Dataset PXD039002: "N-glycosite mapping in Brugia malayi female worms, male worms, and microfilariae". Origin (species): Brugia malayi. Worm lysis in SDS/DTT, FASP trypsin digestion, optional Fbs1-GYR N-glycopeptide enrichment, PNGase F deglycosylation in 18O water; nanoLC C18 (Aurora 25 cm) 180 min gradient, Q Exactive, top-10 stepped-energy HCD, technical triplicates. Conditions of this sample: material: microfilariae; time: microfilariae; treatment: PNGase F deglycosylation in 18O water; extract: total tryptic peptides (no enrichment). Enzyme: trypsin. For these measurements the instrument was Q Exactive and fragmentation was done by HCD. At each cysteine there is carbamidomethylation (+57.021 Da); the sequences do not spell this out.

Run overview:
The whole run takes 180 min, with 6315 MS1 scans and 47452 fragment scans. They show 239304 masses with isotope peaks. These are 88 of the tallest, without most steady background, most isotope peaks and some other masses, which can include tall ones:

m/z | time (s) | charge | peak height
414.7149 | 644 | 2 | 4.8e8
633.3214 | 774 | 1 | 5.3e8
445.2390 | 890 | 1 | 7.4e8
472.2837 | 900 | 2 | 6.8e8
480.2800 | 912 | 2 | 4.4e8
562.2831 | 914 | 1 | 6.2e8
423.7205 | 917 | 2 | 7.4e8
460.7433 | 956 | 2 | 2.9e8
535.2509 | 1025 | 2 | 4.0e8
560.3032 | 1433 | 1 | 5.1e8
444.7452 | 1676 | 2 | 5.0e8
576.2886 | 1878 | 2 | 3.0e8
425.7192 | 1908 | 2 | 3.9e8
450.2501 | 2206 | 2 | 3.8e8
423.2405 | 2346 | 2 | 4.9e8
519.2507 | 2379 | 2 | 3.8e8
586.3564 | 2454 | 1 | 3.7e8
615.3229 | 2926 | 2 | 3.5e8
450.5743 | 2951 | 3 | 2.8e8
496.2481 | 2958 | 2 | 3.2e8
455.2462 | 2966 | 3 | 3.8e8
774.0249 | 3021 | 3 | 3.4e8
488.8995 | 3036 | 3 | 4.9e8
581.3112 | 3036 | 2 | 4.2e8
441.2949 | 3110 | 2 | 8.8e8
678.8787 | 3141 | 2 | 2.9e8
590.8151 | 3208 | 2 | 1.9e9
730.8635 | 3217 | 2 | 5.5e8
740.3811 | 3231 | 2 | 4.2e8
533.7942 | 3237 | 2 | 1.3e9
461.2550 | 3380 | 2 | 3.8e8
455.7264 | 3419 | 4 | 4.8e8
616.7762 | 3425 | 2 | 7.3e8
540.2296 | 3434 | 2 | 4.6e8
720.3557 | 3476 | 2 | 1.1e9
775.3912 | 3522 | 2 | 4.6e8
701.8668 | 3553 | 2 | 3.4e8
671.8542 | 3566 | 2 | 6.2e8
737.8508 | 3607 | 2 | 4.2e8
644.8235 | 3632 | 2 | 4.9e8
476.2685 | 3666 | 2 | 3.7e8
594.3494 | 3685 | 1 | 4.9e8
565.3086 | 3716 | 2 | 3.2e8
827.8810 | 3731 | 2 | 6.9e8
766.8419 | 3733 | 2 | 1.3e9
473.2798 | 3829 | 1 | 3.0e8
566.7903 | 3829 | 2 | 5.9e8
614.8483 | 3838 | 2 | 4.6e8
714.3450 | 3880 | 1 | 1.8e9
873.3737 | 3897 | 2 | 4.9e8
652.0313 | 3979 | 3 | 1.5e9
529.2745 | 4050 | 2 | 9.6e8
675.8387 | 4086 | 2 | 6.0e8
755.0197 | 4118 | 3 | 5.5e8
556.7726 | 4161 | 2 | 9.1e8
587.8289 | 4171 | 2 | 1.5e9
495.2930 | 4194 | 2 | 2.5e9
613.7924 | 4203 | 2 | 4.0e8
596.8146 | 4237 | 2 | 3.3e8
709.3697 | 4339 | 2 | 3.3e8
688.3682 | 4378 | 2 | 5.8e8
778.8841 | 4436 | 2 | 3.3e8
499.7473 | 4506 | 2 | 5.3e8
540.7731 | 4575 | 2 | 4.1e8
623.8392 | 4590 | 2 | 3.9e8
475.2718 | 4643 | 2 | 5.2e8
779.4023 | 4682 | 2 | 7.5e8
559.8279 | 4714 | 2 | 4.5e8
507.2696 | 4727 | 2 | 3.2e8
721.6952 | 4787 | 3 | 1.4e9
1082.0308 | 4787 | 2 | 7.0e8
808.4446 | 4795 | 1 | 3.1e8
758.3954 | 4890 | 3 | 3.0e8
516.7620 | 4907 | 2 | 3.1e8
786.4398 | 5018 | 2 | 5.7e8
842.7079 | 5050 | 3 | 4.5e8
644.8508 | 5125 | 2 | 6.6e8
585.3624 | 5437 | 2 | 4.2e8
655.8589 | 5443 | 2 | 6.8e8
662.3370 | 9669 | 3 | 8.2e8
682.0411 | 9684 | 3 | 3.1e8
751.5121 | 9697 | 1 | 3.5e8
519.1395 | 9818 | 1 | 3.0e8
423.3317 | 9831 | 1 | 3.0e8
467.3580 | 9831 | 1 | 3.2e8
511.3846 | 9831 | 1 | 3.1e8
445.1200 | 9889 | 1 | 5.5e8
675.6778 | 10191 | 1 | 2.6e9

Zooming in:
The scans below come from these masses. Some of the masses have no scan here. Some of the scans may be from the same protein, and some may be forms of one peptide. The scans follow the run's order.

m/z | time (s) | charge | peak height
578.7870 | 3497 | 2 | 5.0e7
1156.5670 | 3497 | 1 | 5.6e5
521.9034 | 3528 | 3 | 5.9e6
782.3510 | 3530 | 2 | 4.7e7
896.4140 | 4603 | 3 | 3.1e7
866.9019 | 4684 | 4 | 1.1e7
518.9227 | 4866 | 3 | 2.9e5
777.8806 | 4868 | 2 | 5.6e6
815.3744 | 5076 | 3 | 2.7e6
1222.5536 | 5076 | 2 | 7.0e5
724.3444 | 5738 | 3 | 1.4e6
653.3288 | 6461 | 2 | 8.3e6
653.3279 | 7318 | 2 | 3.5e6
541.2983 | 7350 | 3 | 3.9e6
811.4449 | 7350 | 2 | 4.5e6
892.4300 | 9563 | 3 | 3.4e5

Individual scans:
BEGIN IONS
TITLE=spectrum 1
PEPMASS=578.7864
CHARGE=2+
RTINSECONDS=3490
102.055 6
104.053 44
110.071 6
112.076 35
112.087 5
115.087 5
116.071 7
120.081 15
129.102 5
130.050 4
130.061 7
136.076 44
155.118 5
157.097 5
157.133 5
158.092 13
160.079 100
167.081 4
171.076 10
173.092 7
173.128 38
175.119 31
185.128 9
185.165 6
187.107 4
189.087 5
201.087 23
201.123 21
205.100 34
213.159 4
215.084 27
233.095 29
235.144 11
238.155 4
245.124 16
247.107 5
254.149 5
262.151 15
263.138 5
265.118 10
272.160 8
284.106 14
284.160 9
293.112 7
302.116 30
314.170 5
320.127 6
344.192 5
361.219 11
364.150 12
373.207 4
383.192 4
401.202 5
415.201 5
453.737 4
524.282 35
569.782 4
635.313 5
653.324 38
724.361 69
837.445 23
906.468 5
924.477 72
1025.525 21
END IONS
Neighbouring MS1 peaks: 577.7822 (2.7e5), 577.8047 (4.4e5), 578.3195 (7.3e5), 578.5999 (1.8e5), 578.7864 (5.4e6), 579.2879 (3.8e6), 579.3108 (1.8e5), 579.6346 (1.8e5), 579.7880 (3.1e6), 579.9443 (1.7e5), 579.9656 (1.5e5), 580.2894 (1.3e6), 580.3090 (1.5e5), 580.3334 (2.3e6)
Matched peaks: 102.055 -> E immonium; 104.053 -> M immonium; 112.087 -> R-NH3 immonium; 136.076 -> Y immonium; 157.133 -> internal LA-CO; 158.092 -> y(1)-NH3; 171.076 -> internal TS-H2O; 173.092 -> internal AE-CO; 173.128 -> internal SL-CO; 175.119 -> y(1); 185.128 -> internal LA; 187.107 -> internal VS; 189.087 -> internal TS; 201.087 -> internal AE; 201.123 -> internal SL; 205.100 -> a(2); 215.084 -> b(2)-H2O; 233.095 -> b(2); 235.144 -> internal YV-CO; 245.124 -> y(2)-NH3; 254.149 -> internal SLA-H2O; 262.151 -> y(2); 263.138 -> internal YV; 265.118 -> internal EY-CO; 272.160 -> internal SLA; 293.112 -> internal EY; 302.116 -> b(3)-H2O; 314.170 -> internal LAE; 320.127 -> b(3); 344.192 -> y(3)-NH3; 361.219 -> y(3); 364.150 -> internal AEY; 373.207 -> internal TSLA; 401.202 -> internal SLAE; 415.201 -> b(4)-H2O; 453.737 -> y(8)-H2O 2+; 524.282 -> y(4); 569.782 -> parent-H2O 2+; 635.313 -> y(5)-H2O; 653.324 -> y(5); 724.361 -> y(6); 837.445 -> y(7); 906.468 -> y(8)-H2O; 924.477 -> y(8); 1025.525 -> y(9)
Peptide: MTSLAEYVSR
Conf.: very high
From: BMA-ENPL-1, isoform b (bma-enpl-1, A0A1P6C609)

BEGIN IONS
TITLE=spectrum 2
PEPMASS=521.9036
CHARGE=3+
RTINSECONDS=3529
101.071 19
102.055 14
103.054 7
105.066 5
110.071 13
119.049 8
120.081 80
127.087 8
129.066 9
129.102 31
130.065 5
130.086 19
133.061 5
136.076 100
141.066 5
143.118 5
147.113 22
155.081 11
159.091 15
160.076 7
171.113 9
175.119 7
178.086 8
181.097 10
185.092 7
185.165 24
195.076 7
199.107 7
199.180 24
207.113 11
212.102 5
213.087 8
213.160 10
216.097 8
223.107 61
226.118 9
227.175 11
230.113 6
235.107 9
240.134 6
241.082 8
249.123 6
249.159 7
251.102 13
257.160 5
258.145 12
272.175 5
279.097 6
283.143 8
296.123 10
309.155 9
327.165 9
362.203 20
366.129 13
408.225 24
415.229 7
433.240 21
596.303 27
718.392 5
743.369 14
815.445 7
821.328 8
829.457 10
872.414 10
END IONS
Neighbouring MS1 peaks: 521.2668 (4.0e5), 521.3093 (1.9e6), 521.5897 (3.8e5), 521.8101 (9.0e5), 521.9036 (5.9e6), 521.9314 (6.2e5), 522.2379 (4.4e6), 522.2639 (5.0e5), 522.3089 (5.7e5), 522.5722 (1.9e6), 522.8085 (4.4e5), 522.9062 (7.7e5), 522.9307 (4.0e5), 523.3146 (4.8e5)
Matched peaks: 101.071 -> Q immonium; 102.055 -> E immonium; 120.081 -> F immonium; 129.102 -> y(1)-H2O; 130.086 -> y(1)-NH3; 136.076 -> Y immonium; 147.113 -> y(1); 171.113 -> internal PT-CO; 181.097 -> internal PT-H2O; 185.092 -> internal DP-CO; 199.107 -> internal PT; 207.113 -> internal YA-CO; 212.102 -> internal TQ-H2O; 213.087 -> internal DP; 216.097 -> internal SQ; 223.107 -> a(2); 230.113 -> internal TQ; 235.107 -> internal YA; 251.102 -> b(2); 257.160 -> y(2)-H2O; 258.145 -> y(2)-NH3; 279.097 -> internal YD; 309.155 -> internal PTQ-H2O; 327.165 -> internal PTQ; 362.203 -> y(3); 366.129 -> b(3); 415.229 -> y(4)-H2O; 433.240 -> y(4); 596.303 -> y(5); 743.369 -> y(6); 821.328 -> b(7); 872.414 -> y(7)
Peptide: SYDPTQEFYASQK
Conf.: very high
From: BMA-ENPL-1, isoform b (bma-enpl-1, A0A1P6C609)

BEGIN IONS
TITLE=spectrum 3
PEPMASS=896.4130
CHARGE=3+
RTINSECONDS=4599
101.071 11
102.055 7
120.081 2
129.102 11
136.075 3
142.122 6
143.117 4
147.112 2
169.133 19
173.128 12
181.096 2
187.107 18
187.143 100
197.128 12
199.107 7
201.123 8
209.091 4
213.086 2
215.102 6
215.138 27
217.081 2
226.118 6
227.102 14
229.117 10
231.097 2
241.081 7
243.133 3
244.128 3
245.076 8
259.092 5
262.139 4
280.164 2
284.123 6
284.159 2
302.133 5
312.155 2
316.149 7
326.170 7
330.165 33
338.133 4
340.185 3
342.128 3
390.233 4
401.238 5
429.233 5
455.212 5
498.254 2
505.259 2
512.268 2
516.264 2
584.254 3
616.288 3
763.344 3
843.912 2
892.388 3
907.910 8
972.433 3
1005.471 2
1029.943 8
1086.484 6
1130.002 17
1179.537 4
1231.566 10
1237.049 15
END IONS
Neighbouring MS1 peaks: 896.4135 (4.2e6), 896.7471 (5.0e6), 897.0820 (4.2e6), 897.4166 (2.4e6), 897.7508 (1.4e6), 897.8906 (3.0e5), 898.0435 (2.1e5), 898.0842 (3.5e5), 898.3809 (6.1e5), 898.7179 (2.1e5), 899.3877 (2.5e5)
Matched peaks: 102.055 -> E immonium; 129.102 -> y(1)-H2O; 147.112 -> y(1); 173.128 -> internal SL-CO; 187.107 -> y(3)-NH3 2+; 187.143 -> a(2); 197.128 -> b(2)-H2O; 199.107 -> internal EP-CO; 201.123 -> internal SL; 209.091 -> internal EP-H2O; 215.102 -> internal DV; 215.138 -> b(2); 217.081 -> internal DE-CO; 227.102 -> internal EP; 229.117 -> internal ID; 231.097 -> internal EE-CO; 241.081 -> internal EE-H2O; 243.133 -> internal EI; 244.128 -> y(2)-H2O; 245.076 -> internal DE; 259.092 -> internal EE; 262.139 -> y(2); 284.123 -> internal DVS-H2O; 302.133 -> internal DVS; 312.155 -> b(3)-H2O; 316.149 -> internal SLD; 326.170 -> internal EPV; 330.165 -> b(3); 340.185 -> internal PEI; 342.128 -> internal DEP; 390.233 -> y(3); 401.238 -> a(4); 429.233 -> b(4); 455.212 -> internal LDEP; 498.254 -> b(5)-H2O; 505.259 -> y(4); 516.264 -> b(5); 584.254 -> internal PVEEE; 616.288 -> y(10) 2+; 763.344 -> y(6); 892.388 -> y(7); 907.910 -> y(15) 2+; 972.433 -> y(16) 2+; 1005.471 -> y(8); 1029.943 -> y(17) 2+; 1086.484 -> y(18) 2+; 1130.002 -> y(19) 2+; 1179.537 -> y(20) 2+; 1231.566 -> y(10); 1237.049 -> y(21) 2+
Peptide: TIDVSLDEPVEEEPEIEEEDKDK
Conf.: very high
From: BMA-ENPL-1, isoform b (bma-enpl-1, A0A1P6C609)

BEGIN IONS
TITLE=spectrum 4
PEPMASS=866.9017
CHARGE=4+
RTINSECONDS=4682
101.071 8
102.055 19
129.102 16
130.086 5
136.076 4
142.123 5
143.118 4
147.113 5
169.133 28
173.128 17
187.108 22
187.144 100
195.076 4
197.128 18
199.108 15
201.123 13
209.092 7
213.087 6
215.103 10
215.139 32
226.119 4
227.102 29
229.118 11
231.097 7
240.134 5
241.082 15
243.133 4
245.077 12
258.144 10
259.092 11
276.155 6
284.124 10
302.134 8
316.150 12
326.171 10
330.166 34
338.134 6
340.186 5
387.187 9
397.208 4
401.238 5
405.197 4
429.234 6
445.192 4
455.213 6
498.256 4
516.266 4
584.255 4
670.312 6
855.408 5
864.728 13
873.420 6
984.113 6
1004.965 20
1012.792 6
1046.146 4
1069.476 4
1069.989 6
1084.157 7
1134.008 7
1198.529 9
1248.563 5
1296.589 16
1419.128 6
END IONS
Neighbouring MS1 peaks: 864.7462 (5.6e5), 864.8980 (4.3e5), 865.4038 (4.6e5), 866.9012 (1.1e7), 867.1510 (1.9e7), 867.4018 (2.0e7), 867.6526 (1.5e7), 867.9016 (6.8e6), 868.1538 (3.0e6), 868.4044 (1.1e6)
Relative to scan 3, the neutral mass is about 777.36 Da heavier. Shared peaks include that scan's b(2), b(3), b(4), b(5) and y(1). Moved by the same mass, divided by the ion's charge: that scan's y(10) 2+ to 1004.965 (y(16) 2+ here), y(15) 2+ to 1296.589 (y(21) 2+ here).
Matched peaks: 102.055 -> E immonium; 129.102 -> y(1)-H2O; 130.086 -> y(1)-NH3; 136.076 -> Y immonium; 147.113 -> y(1); 173.128 -> internal SL-CO; 187.108 -> internal VS; 187.144 -> a(2); 197.128 -> b(2)-H2O; 199.108 -> internal EP-CO; 201.123 -> internal SL; 209.092 -> internal EP-H2O; 215.103 -> internal DV; 215.139 -> b(2); 227.102 -> internal EP; 229.118 -> internal ID; 231.097 -> internal EE-CO; 241.082 -> internal EE-H2O; 243.133 -> internal EI; 245.077 -> internal DE; 258.144 -> y(2)-H2O; 259.092 -> internal EE; 276.155 -> y(2); 284.124 -> internal DVS-H2O; 302.134 -> internal DVS; 316.150 -> internal SLD; 326.171 -> internal EPV; 330.166 -> b(3); 340.186 -> internal PEI; 387.187 -> y(3)-H2O; 401.238 -> a(4); 405.197 -> y(3); 429.234 -> b(4); 445.192 -> internal SLDE; 455.213 -> internal LDEP; 498.256 -> b(5)-H2O; 516.266 -> b(5); 584.255 -> internal PVEEE; 670.312 -> y(16) 3+; 855.408 -> b(8)-H2O; 864.728 -> y(21) 3+; 873.420 -> b(8); 1004.965 -> y(16) 2+; 1012.792 -> y(25) 3+; 1069.476 -> y(17) 2+; 1084.157 -> y(27) 3+; 1134.008 -> y(18) 2+; 1198.529 -> y(19) 2+; 1296.589 -> y(21) 2+
Peptide: TIDVSLDEPVEEEPEIEEEDKDKEYVEEK
Conf.: high
From: BMA-ENPL-1, isoform b (bma-enpl-1, A0A1P6C609)

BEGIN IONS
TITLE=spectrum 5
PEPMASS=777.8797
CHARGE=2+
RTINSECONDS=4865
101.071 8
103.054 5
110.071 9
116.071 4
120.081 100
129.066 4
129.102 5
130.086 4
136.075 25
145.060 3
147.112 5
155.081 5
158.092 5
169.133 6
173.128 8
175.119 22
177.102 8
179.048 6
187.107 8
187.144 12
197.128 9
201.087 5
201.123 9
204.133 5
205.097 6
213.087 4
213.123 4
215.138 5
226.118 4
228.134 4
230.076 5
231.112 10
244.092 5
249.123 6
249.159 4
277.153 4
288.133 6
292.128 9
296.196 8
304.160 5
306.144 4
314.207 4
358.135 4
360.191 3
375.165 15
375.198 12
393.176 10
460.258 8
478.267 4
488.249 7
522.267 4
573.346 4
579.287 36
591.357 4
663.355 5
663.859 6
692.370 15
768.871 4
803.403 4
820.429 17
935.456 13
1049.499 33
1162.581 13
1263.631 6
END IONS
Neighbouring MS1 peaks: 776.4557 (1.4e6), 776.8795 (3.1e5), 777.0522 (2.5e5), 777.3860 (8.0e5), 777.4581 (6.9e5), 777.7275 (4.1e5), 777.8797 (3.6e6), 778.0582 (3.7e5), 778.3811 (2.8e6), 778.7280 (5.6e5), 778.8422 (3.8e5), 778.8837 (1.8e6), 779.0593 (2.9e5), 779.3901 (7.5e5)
Matched peaks: 101.071 -> Q immonium; 120.081 -> F immonium; 145.060 -> b(2); 158.092 -> y(1)-NH3; 175.119 -> y(1); 177.102 -> internal GF-CO; 187.144 -> internal TL-CO; 197.128 -> internal TL-H2O; 201.087 -> internal AE; 205.097 -> internal GF; 215.138 -> internal TL; 228.134 -> internal LN; 230.076 -> internal ND; 231.112 -> internal FT-H2O; 244.092 -> internal DQ; 249.123 -> internal FT; 288.133 -> internal GFT-H2O; 292.128 -> b(3); 304.160 -> y(2); 306.144 -> internal GFT; 358.135 -> internal NDQ; 375.165 -> b(4)-H2O; 375.198 -> y(3); 393.176 -> b(4); 488.249 -> b(5)-H2O; 522.267 -> y(4); 579.287 -> y(5); 692.370 -> y(6); 768.871 -> parent-H2O 2+; 803.403 -> y(7)-NH3; 820.429 -> y(7); 935.456 -> y(8); 1049.499 -> y(9); 1162.581 -> y(10); 1263.631 -> y(11)
Peptide: SGFTLNDQIGFAER
Conf.: very high
From: BMA-ENPL-1, isoform b (bma-enpl-1, A0A1P6C609)

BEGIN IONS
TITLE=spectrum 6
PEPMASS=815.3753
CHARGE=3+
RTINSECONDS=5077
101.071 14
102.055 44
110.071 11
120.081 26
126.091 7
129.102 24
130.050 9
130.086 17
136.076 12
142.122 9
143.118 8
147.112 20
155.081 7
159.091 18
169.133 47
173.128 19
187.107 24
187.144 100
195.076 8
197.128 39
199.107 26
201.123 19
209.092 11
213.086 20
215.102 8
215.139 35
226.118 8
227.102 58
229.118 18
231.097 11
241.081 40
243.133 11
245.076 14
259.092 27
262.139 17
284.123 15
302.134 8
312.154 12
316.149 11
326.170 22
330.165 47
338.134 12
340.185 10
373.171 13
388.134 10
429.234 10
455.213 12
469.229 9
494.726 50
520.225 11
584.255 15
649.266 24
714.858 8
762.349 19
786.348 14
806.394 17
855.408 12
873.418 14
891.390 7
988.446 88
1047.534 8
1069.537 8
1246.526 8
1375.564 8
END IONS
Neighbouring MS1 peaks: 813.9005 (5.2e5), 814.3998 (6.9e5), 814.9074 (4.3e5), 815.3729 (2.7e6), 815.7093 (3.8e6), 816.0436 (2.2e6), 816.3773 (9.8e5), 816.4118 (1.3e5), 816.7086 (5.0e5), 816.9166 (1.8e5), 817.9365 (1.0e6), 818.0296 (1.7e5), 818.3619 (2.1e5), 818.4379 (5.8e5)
Relative to scan 3, the neutral mass is about 243.11 Da lighter. Shared peaks include scan 3's b(2), b(3), b(4), y(1) and y(2). Shifted by that mass, divided by the ion's charge: scan 3's y(6) to 520.225 (y(4) here), y(7) to 649.266 (y(5) here), y(8) to 762.349 (y(6) here), y(10) to 988.446 (y(8) here), y(10) 2+ to 494.726 (y(8) 2+ here).
Matched peaks: 102.055 -> E immonium; 129.102 -> y(1)-H2O; 130.086 -> y(1)-NH3; 147.112 -> y(1); 173.128 -> internal SL-CO; 187.107 -> internal VS; 187.144 -> a(2); 197.128 -> b(2)-H2O; 199.107 -> internal EP-CO; 201.123 -> internal SL; 209.092 -> internal EP-H2O; 215.102 -> internal DV; 215.139 -> b(2); 227.102 -> internal EP; 229.118 -> internal ID; 231.097 -> internal EE-CO; 241.081 -> internal EE-H2O; 243.133 -> internal EI; 245.076 -> internal DE; 259.092 -> internal EE; 262.139 -> y(2); 284.123 -> internal DVS-H2O; 302.134 -> internal DVS; 312.154 -> b(3)-H2O; 316.149 -> internal SLD; 326.170 -> internal EPV; 330.165 -> b(3); 340.185 -> internal PEI; 373.171 -> y(3)-H2O; 388.134 -> internal EEE; 429.234 -> b(4); 455.213 -> internal LDEP; 469.229 -> internal EPEI; 494.726 -> y(8) 2+; 520.225 -> y(4); 584.255 -> internal PVEEE; 649.266 -> y(5); 762.349 -> y(6); 786.348 -> y(13) 2+; 855.408 -> b(8)-H2O; 873.418 -> b(8); 891.390 -> y(7); 988.446 -> y(8); 1069.537 -> b(10); 1246.526 -> y(10); 1375.564 -> y(11)
Peptide: TIDVSLDEPVEEEPEIEEEDK
Conf.: very high
From: BMA-ENPL-1, isoform b (bma-enpl-1, A0A1P6C609)

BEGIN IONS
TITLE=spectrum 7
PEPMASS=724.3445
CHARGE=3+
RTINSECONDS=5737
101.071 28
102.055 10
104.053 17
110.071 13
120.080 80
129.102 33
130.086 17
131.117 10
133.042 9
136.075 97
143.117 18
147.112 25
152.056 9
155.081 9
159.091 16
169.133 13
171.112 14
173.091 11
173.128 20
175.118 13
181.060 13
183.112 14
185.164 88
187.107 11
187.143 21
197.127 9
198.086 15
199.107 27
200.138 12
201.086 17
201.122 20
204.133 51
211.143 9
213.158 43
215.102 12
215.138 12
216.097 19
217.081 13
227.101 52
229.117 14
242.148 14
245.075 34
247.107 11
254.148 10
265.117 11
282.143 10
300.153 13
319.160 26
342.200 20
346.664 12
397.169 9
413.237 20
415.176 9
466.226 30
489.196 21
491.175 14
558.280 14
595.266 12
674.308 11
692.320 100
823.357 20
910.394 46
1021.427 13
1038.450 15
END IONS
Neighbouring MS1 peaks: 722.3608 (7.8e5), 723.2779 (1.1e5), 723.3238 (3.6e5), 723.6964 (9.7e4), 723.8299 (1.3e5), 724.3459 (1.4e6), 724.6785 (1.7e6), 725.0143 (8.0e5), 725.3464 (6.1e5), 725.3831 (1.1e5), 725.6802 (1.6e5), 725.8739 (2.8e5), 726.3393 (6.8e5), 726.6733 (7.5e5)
Matched peaks: 101.071 -> Q immonium; 102.055 -> E immonium; 104.053 -> M immonium; 120.080 -> F immonium; 129.102 -> y(1)-H2O; 130.086 -> y(1)-NH3; 136.075 -> Y immonium; 143.117 -> internal AV-CO; 147.112 -> y(1); 171.112 -> internal AV; 173.091 -> internal EA-CO; 185.164 -> a(2); 187.107 -> y(2)-NH3; 187.143 -> internal TI-CO; 197.127 -> internal TI-H2O; 198.086 -> internal QS-H2O; 199.107 -> internal PE-CO; 201.086 -> internal EA; 201.122 -> internal VE-CO; 204.133 -> y(2); 213.158 -> b(2); 215.102 -> internal VD; 215.138 -> internal TI; 216.097 -> internal QS; 217.081 -> internal DE-CO; 227.101 -> internal PE; 229.117 -> internal VE; 242.148 -> internal IQ; 245.075 -> internal DE; 247.107 -> internal YT-H2O; 265.117 -> internal YT; 282.143 -> internal VEA-H2O; 300.153 -> internal VEA; 319.160 -> y(3); 342.200 -> b(3); 346.664 -> y(6) 2+; 413.237 -> b(4); 415.176 -> internal EAVD; 466.226 -> y(4); 489.196 -> internal PEFD; 595.266 -> y(5); 674.308 -> y(6)-H2O; 692.320 -> y(6); 823.357 -> y(7); 910.394 -> y(8); 1021.427 -> y(9)-NH3; 1038.450 -> y(9)
Peptide: LVEAVDEYTIQSMPEFDGK
Conf.: very high
From: BMA-ENPL-1, isoform b (bma-enpl-1, A0A1P6C609)

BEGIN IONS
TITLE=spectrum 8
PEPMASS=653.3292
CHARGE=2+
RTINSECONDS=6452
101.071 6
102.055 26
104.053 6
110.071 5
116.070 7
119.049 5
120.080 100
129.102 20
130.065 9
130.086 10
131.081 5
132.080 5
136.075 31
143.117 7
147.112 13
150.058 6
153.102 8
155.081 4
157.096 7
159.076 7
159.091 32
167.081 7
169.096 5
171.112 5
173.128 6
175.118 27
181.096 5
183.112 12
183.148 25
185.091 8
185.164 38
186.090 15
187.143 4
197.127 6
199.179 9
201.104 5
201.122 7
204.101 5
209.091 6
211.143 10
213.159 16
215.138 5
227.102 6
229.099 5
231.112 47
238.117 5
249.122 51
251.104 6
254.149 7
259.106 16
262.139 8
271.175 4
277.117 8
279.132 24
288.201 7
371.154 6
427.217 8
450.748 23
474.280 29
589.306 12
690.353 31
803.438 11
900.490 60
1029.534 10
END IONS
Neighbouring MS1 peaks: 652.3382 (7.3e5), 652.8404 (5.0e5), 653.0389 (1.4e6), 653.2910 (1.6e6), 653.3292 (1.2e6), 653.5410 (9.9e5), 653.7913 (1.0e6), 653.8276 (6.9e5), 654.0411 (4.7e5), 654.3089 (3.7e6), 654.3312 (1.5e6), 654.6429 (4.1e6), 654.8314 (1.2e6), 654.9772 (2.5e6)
Matched peaks: 102.055 -> a(1); 120.080 -> F immonium; 159.091 -> W immonium; 175.118 -> y(1); 183.148 -> internal PL-CO; 187.143 -> internal LT-CO; 197.127 -> internal LT-H2O; 209.091 -> internal EP-H2O; 211.143 -> internal PL; 215.138 -> internal LT; 227.102 -> internal EP; 249.122 -> a(2); 259.106 -> b(2)-H2O; 271.175 -> y(2)-NH3; 277.117 -> b(2); 288.201 -> y(2); 427.217 -> internal PLTD; 450.748 -> y(7) 2+; 474.280 -> y(3); 589.306 -> y(4); 690.353 -> y(5); 803.438 -> y(6); 900.490 -> y(7); 1029.534 -> y(8)
Peptide: EFEPLTDWLR
Conf.: very high
From: BMA-ENPL-1, isoform b (bma-enpl-1, A0A1P6C609)

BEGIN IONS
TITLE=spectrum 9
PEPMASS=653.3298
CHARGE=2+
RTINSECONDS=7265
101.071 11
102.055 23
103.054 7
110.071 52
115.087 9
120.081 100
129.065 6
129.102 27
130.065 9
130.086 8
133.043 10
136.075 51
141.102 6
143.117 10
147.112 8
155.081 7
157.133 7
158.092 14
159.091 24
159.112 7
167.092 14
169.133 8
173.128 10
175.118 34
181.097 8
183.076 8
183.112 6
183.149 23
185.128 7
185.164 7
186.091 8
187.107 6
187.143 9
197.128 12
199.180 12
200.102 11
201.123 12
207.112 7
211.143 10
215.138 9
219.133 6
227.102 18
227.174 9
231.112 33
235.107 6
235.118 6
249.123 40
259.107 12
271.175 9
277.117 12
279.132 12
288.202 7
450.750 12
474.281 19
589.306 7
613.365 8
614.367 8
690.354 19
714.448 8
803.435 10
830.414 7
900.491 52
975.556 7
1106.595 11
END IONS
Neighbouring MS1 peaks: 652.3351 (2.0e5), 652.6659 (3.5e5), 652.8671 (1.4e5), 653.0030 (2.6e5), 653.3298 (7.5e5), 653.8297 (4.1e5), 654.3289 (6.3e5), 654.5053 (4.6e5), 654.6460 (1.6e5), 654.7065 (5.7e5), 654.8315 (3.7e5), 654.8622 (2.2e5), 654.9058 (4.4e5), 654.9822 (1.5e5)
Same precursor as scan 8, but 14 min later. Shared peaks include that scan's y(1), y(2), y(3), y(4), y(5), y(6), y(7) and y(7) 2+.
Matched peaks: 102.055 -> a(1); 120.081 -> F immonium; 158.092 -> y(1)-NH3; 159.091 -> W immonium; 175.118 -> y(1); 183.149 -> internal PL-CO; 187.143 -> internal LT-CO; 197.128 -> internal LT-H2O; 211.143 -> internal PL; 215.138 -> internal LT; 227.102 -> internal EP; 249.123 -> a(2); 259.107 -> b(2)-H2O; 271.175 -> y(2)-NH3; 277.117 -> b(2); 288.202 -> y(2); 450.750 -> y(7) 2+; 474.281 -> y(3); 589.306 -> y(4); 690.354 -> y(5); 803.435 -> y(6); 900.491 -> y(7)
Peptide: EFEPLTDWLR
Conf.: very high
From: BMA-ENPL-1, isoform b (bma-enpl-1, A0A1P6C609)

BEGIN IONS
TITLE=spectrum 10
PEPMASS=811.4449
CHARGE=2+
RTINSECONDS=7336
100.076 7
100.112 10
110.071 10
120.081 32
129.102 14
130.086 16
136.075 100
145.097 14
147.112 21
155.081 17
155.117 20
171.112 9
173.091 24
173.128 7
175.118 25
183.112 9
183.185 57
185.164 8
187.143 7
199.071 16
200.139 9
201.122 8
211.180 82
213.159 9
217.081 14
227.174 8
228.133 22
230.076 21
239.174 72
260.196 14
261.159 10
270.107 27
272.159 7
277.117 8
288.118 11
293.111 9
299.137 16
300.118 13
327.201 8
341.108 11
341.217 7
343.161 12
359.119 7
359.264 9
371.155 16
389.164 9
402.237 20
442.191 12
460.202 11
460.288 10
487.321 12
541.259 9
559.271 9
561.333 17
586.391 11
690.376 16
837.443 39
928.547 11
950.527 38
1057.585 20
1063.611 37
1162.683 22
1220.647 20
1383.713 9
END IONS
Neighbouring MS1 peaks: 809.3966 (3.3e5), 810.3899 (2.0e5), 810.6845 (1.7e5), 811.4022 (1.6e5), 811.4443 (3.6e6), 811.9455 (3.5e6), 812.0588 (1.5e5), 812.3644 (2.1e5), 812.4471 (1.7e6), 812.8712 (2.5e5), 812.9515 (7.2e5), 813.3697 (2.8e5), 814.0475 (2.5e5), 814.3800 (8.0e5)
Matched peaks: 120.081 -> F immonium; 145.097 -> a(2); 155.081 -> b(2)-H2O; 173.091 -> b(2); 175.118 -> y(1); 270.107 -> b(3)-H2O; 272.159 -> internal TAV; 288.118 -> b(3); 371.155 -> b(4)-H2O; 389.164 -> b(4); 442.191 -> b(5)-H2O; 460.202 -> b(5); 460.288 -> y(4); 541.259 -> b(6)-H2O; 559.271 -> b(6); 561.333 -> y(5); 690.376 -> y(6); 837.443 -> y(7); 950.527 -> y(8); 1063.611 -> y(9); 1162.683 -> y(10)
Peptide: ATDTAVLLFETATLR
Conf.: very high
From: BMA-ENPL-1, isoform b (bma-enpl-1, A0A1P6C609)

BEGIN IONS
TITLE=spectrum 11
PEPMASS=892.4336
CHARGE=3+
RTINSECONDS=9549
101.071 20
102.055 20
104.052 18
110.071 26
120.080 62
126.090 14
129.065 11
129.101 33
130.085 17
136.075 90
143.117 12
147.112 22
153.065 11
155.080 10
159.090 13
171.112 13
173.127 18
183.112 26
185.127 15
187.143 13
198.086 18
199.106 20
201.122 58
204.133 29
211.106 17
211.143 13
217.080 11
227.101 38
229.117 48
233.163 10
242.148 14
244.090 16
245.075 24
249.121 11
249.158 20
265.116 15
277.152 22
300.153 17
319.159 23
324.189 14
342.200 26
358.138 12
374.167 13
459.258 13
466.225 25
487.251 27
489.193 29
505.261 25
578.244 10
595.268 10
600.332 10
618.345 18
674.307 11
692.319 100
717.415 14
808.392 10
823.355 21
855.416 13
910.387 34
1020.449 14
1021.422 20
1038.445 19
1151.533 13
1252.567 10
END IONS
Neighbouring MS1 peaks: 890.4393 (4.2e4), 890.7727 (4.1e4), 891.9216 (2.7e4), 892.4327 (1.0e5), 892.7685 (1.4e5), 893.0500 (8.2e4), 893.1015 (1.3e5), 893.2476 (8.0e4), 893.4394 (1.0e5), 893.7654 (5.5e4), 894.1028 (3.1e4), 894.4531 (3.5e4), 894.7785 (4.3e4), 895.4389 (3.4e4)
Compared with scan 7, this peptide measures about 504.27 Da heavier. Shared peaks include scan 7's y(2), y(3), y(4), y(5), y(6), y(7), y(8) and y(9). Shifted by that mass: that scan's b(2) to 717.415 (b(6) here).
Matched peaks: 101.071 -> Q immonium; 102.055 -> a(1); 104.052 -> M immonium; 120.080 -> F immonium; 129.101 -> y(1)-H2O; 130.085 -> y(1)-NH3; 136.075 -> Y immonium; 143.117 -> internal AV-CO; 147.112 -> y(1); 171.112 -> internal AV; 199.106 -> internal PE-CO; 201.122 -> a(2); 204.133 -> y(2); 211.106 -> b(2)-H2O; 217.080 -> internal DE-CO; 227.101 -> internal PE; 229.117 -> b(2); 242.148 -> internal IQ; 245.075 -> internal DE; 249.158 -> internal LY-CO; 265.116 -> internal YT; 277.152 -> internal LY; 300.153 -> internal VEA; 319.159 -> y(3); 324.189 -> b(3)-H2O; 342.200 -> b(3); 358.138 -> internal MPE; 374.167 -> internal PEF; 466.225 -> y(4); 487.251 -> b(4)-H2O; 489.193 -> internal PEFD; 505.261 -> b(4); 578.244 -> y(5)-NH3; 595.268 -> y(5); 600.332 -> b(5)-H2O; 618.345 -> b(5); 674.307 -> y(6)-H2O; 692.319 -> y(6); 717.415 -> b(6); 823.355 -> y(7); 910.387 -> y(8); 1021.422 -> y(9)-NH3; 1038.445 -> y(9); 1151.533 -> y(10); 1252.567 -> y(11)
Peptide: EVLYLVEAVDEYTIQSMPEFDGK
Conf.: very high
From: BMA-ENPL-1, isoform b (bma-enpl-1, A0A1P6C609)

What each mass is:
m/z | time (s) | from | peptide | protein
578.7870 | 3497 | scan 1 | MTSLAEYVSR | bma-enpl-1
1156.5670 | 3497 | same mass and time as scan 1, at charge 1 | MTSLAEYVSR | bma-enpl-1
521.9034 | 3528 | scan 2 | SYDPTQEFYASQK | bma-enpl-1
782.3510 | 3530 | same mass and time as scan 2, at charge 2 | SYDPTQEFYASQK | bma-enpl-1
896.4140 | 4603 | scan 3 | TIDVSLDEPVEEEPEIEEEDKDK | bma-enpl-1
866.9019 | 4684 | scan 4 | TIDVSLDEPVEEEPEIEEEDKDKEYVEEK | bma-enpl-1
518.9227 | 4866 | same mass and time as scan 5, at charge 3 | SGFTLNDQIGFAER | bma-enpl-1
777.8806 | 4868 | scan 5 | SGFTLNDQIGFAER | bma-enpl-1
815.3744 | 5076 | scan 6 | TIDVSLDEPVEEEPEIEEEDK | bma-enpl-1
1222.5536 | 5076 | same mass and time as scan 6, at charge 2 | TIDVSLDEPVEEEPEIEEEDK | bma-enpl-1
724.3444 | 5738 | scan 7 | LVEAVDEYTIQSMPEFDGK | bma-enpl-1
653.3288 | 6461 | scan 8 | EFEPLTDWLR | bma-enpl-1
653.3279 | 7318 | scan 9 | EFEPLTDWLR | bma-enpl-1
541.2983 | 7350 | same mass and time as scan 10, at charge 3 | ATDTAVLLFETATLR | bma-enpl-1
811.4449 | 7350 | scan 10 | ATDTAVLLFETATLR | bma-enpl-1
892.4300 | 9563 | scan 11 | EVLYLVEAVDEYTIQSMPEFDGK | bma-enpl-1

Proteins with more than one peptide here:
- Scans 1, 2, 3, 4, 5, 6, 7, 8, 9, 10 and 11: 10 peptides of BMA-ENPL-1, isoform b (bma-enpl-1, A0A1P6C609). These scans cover residues 524-533, 567-589, 617-626, 673-685, 713-741 and 749-777 of its 789 residues.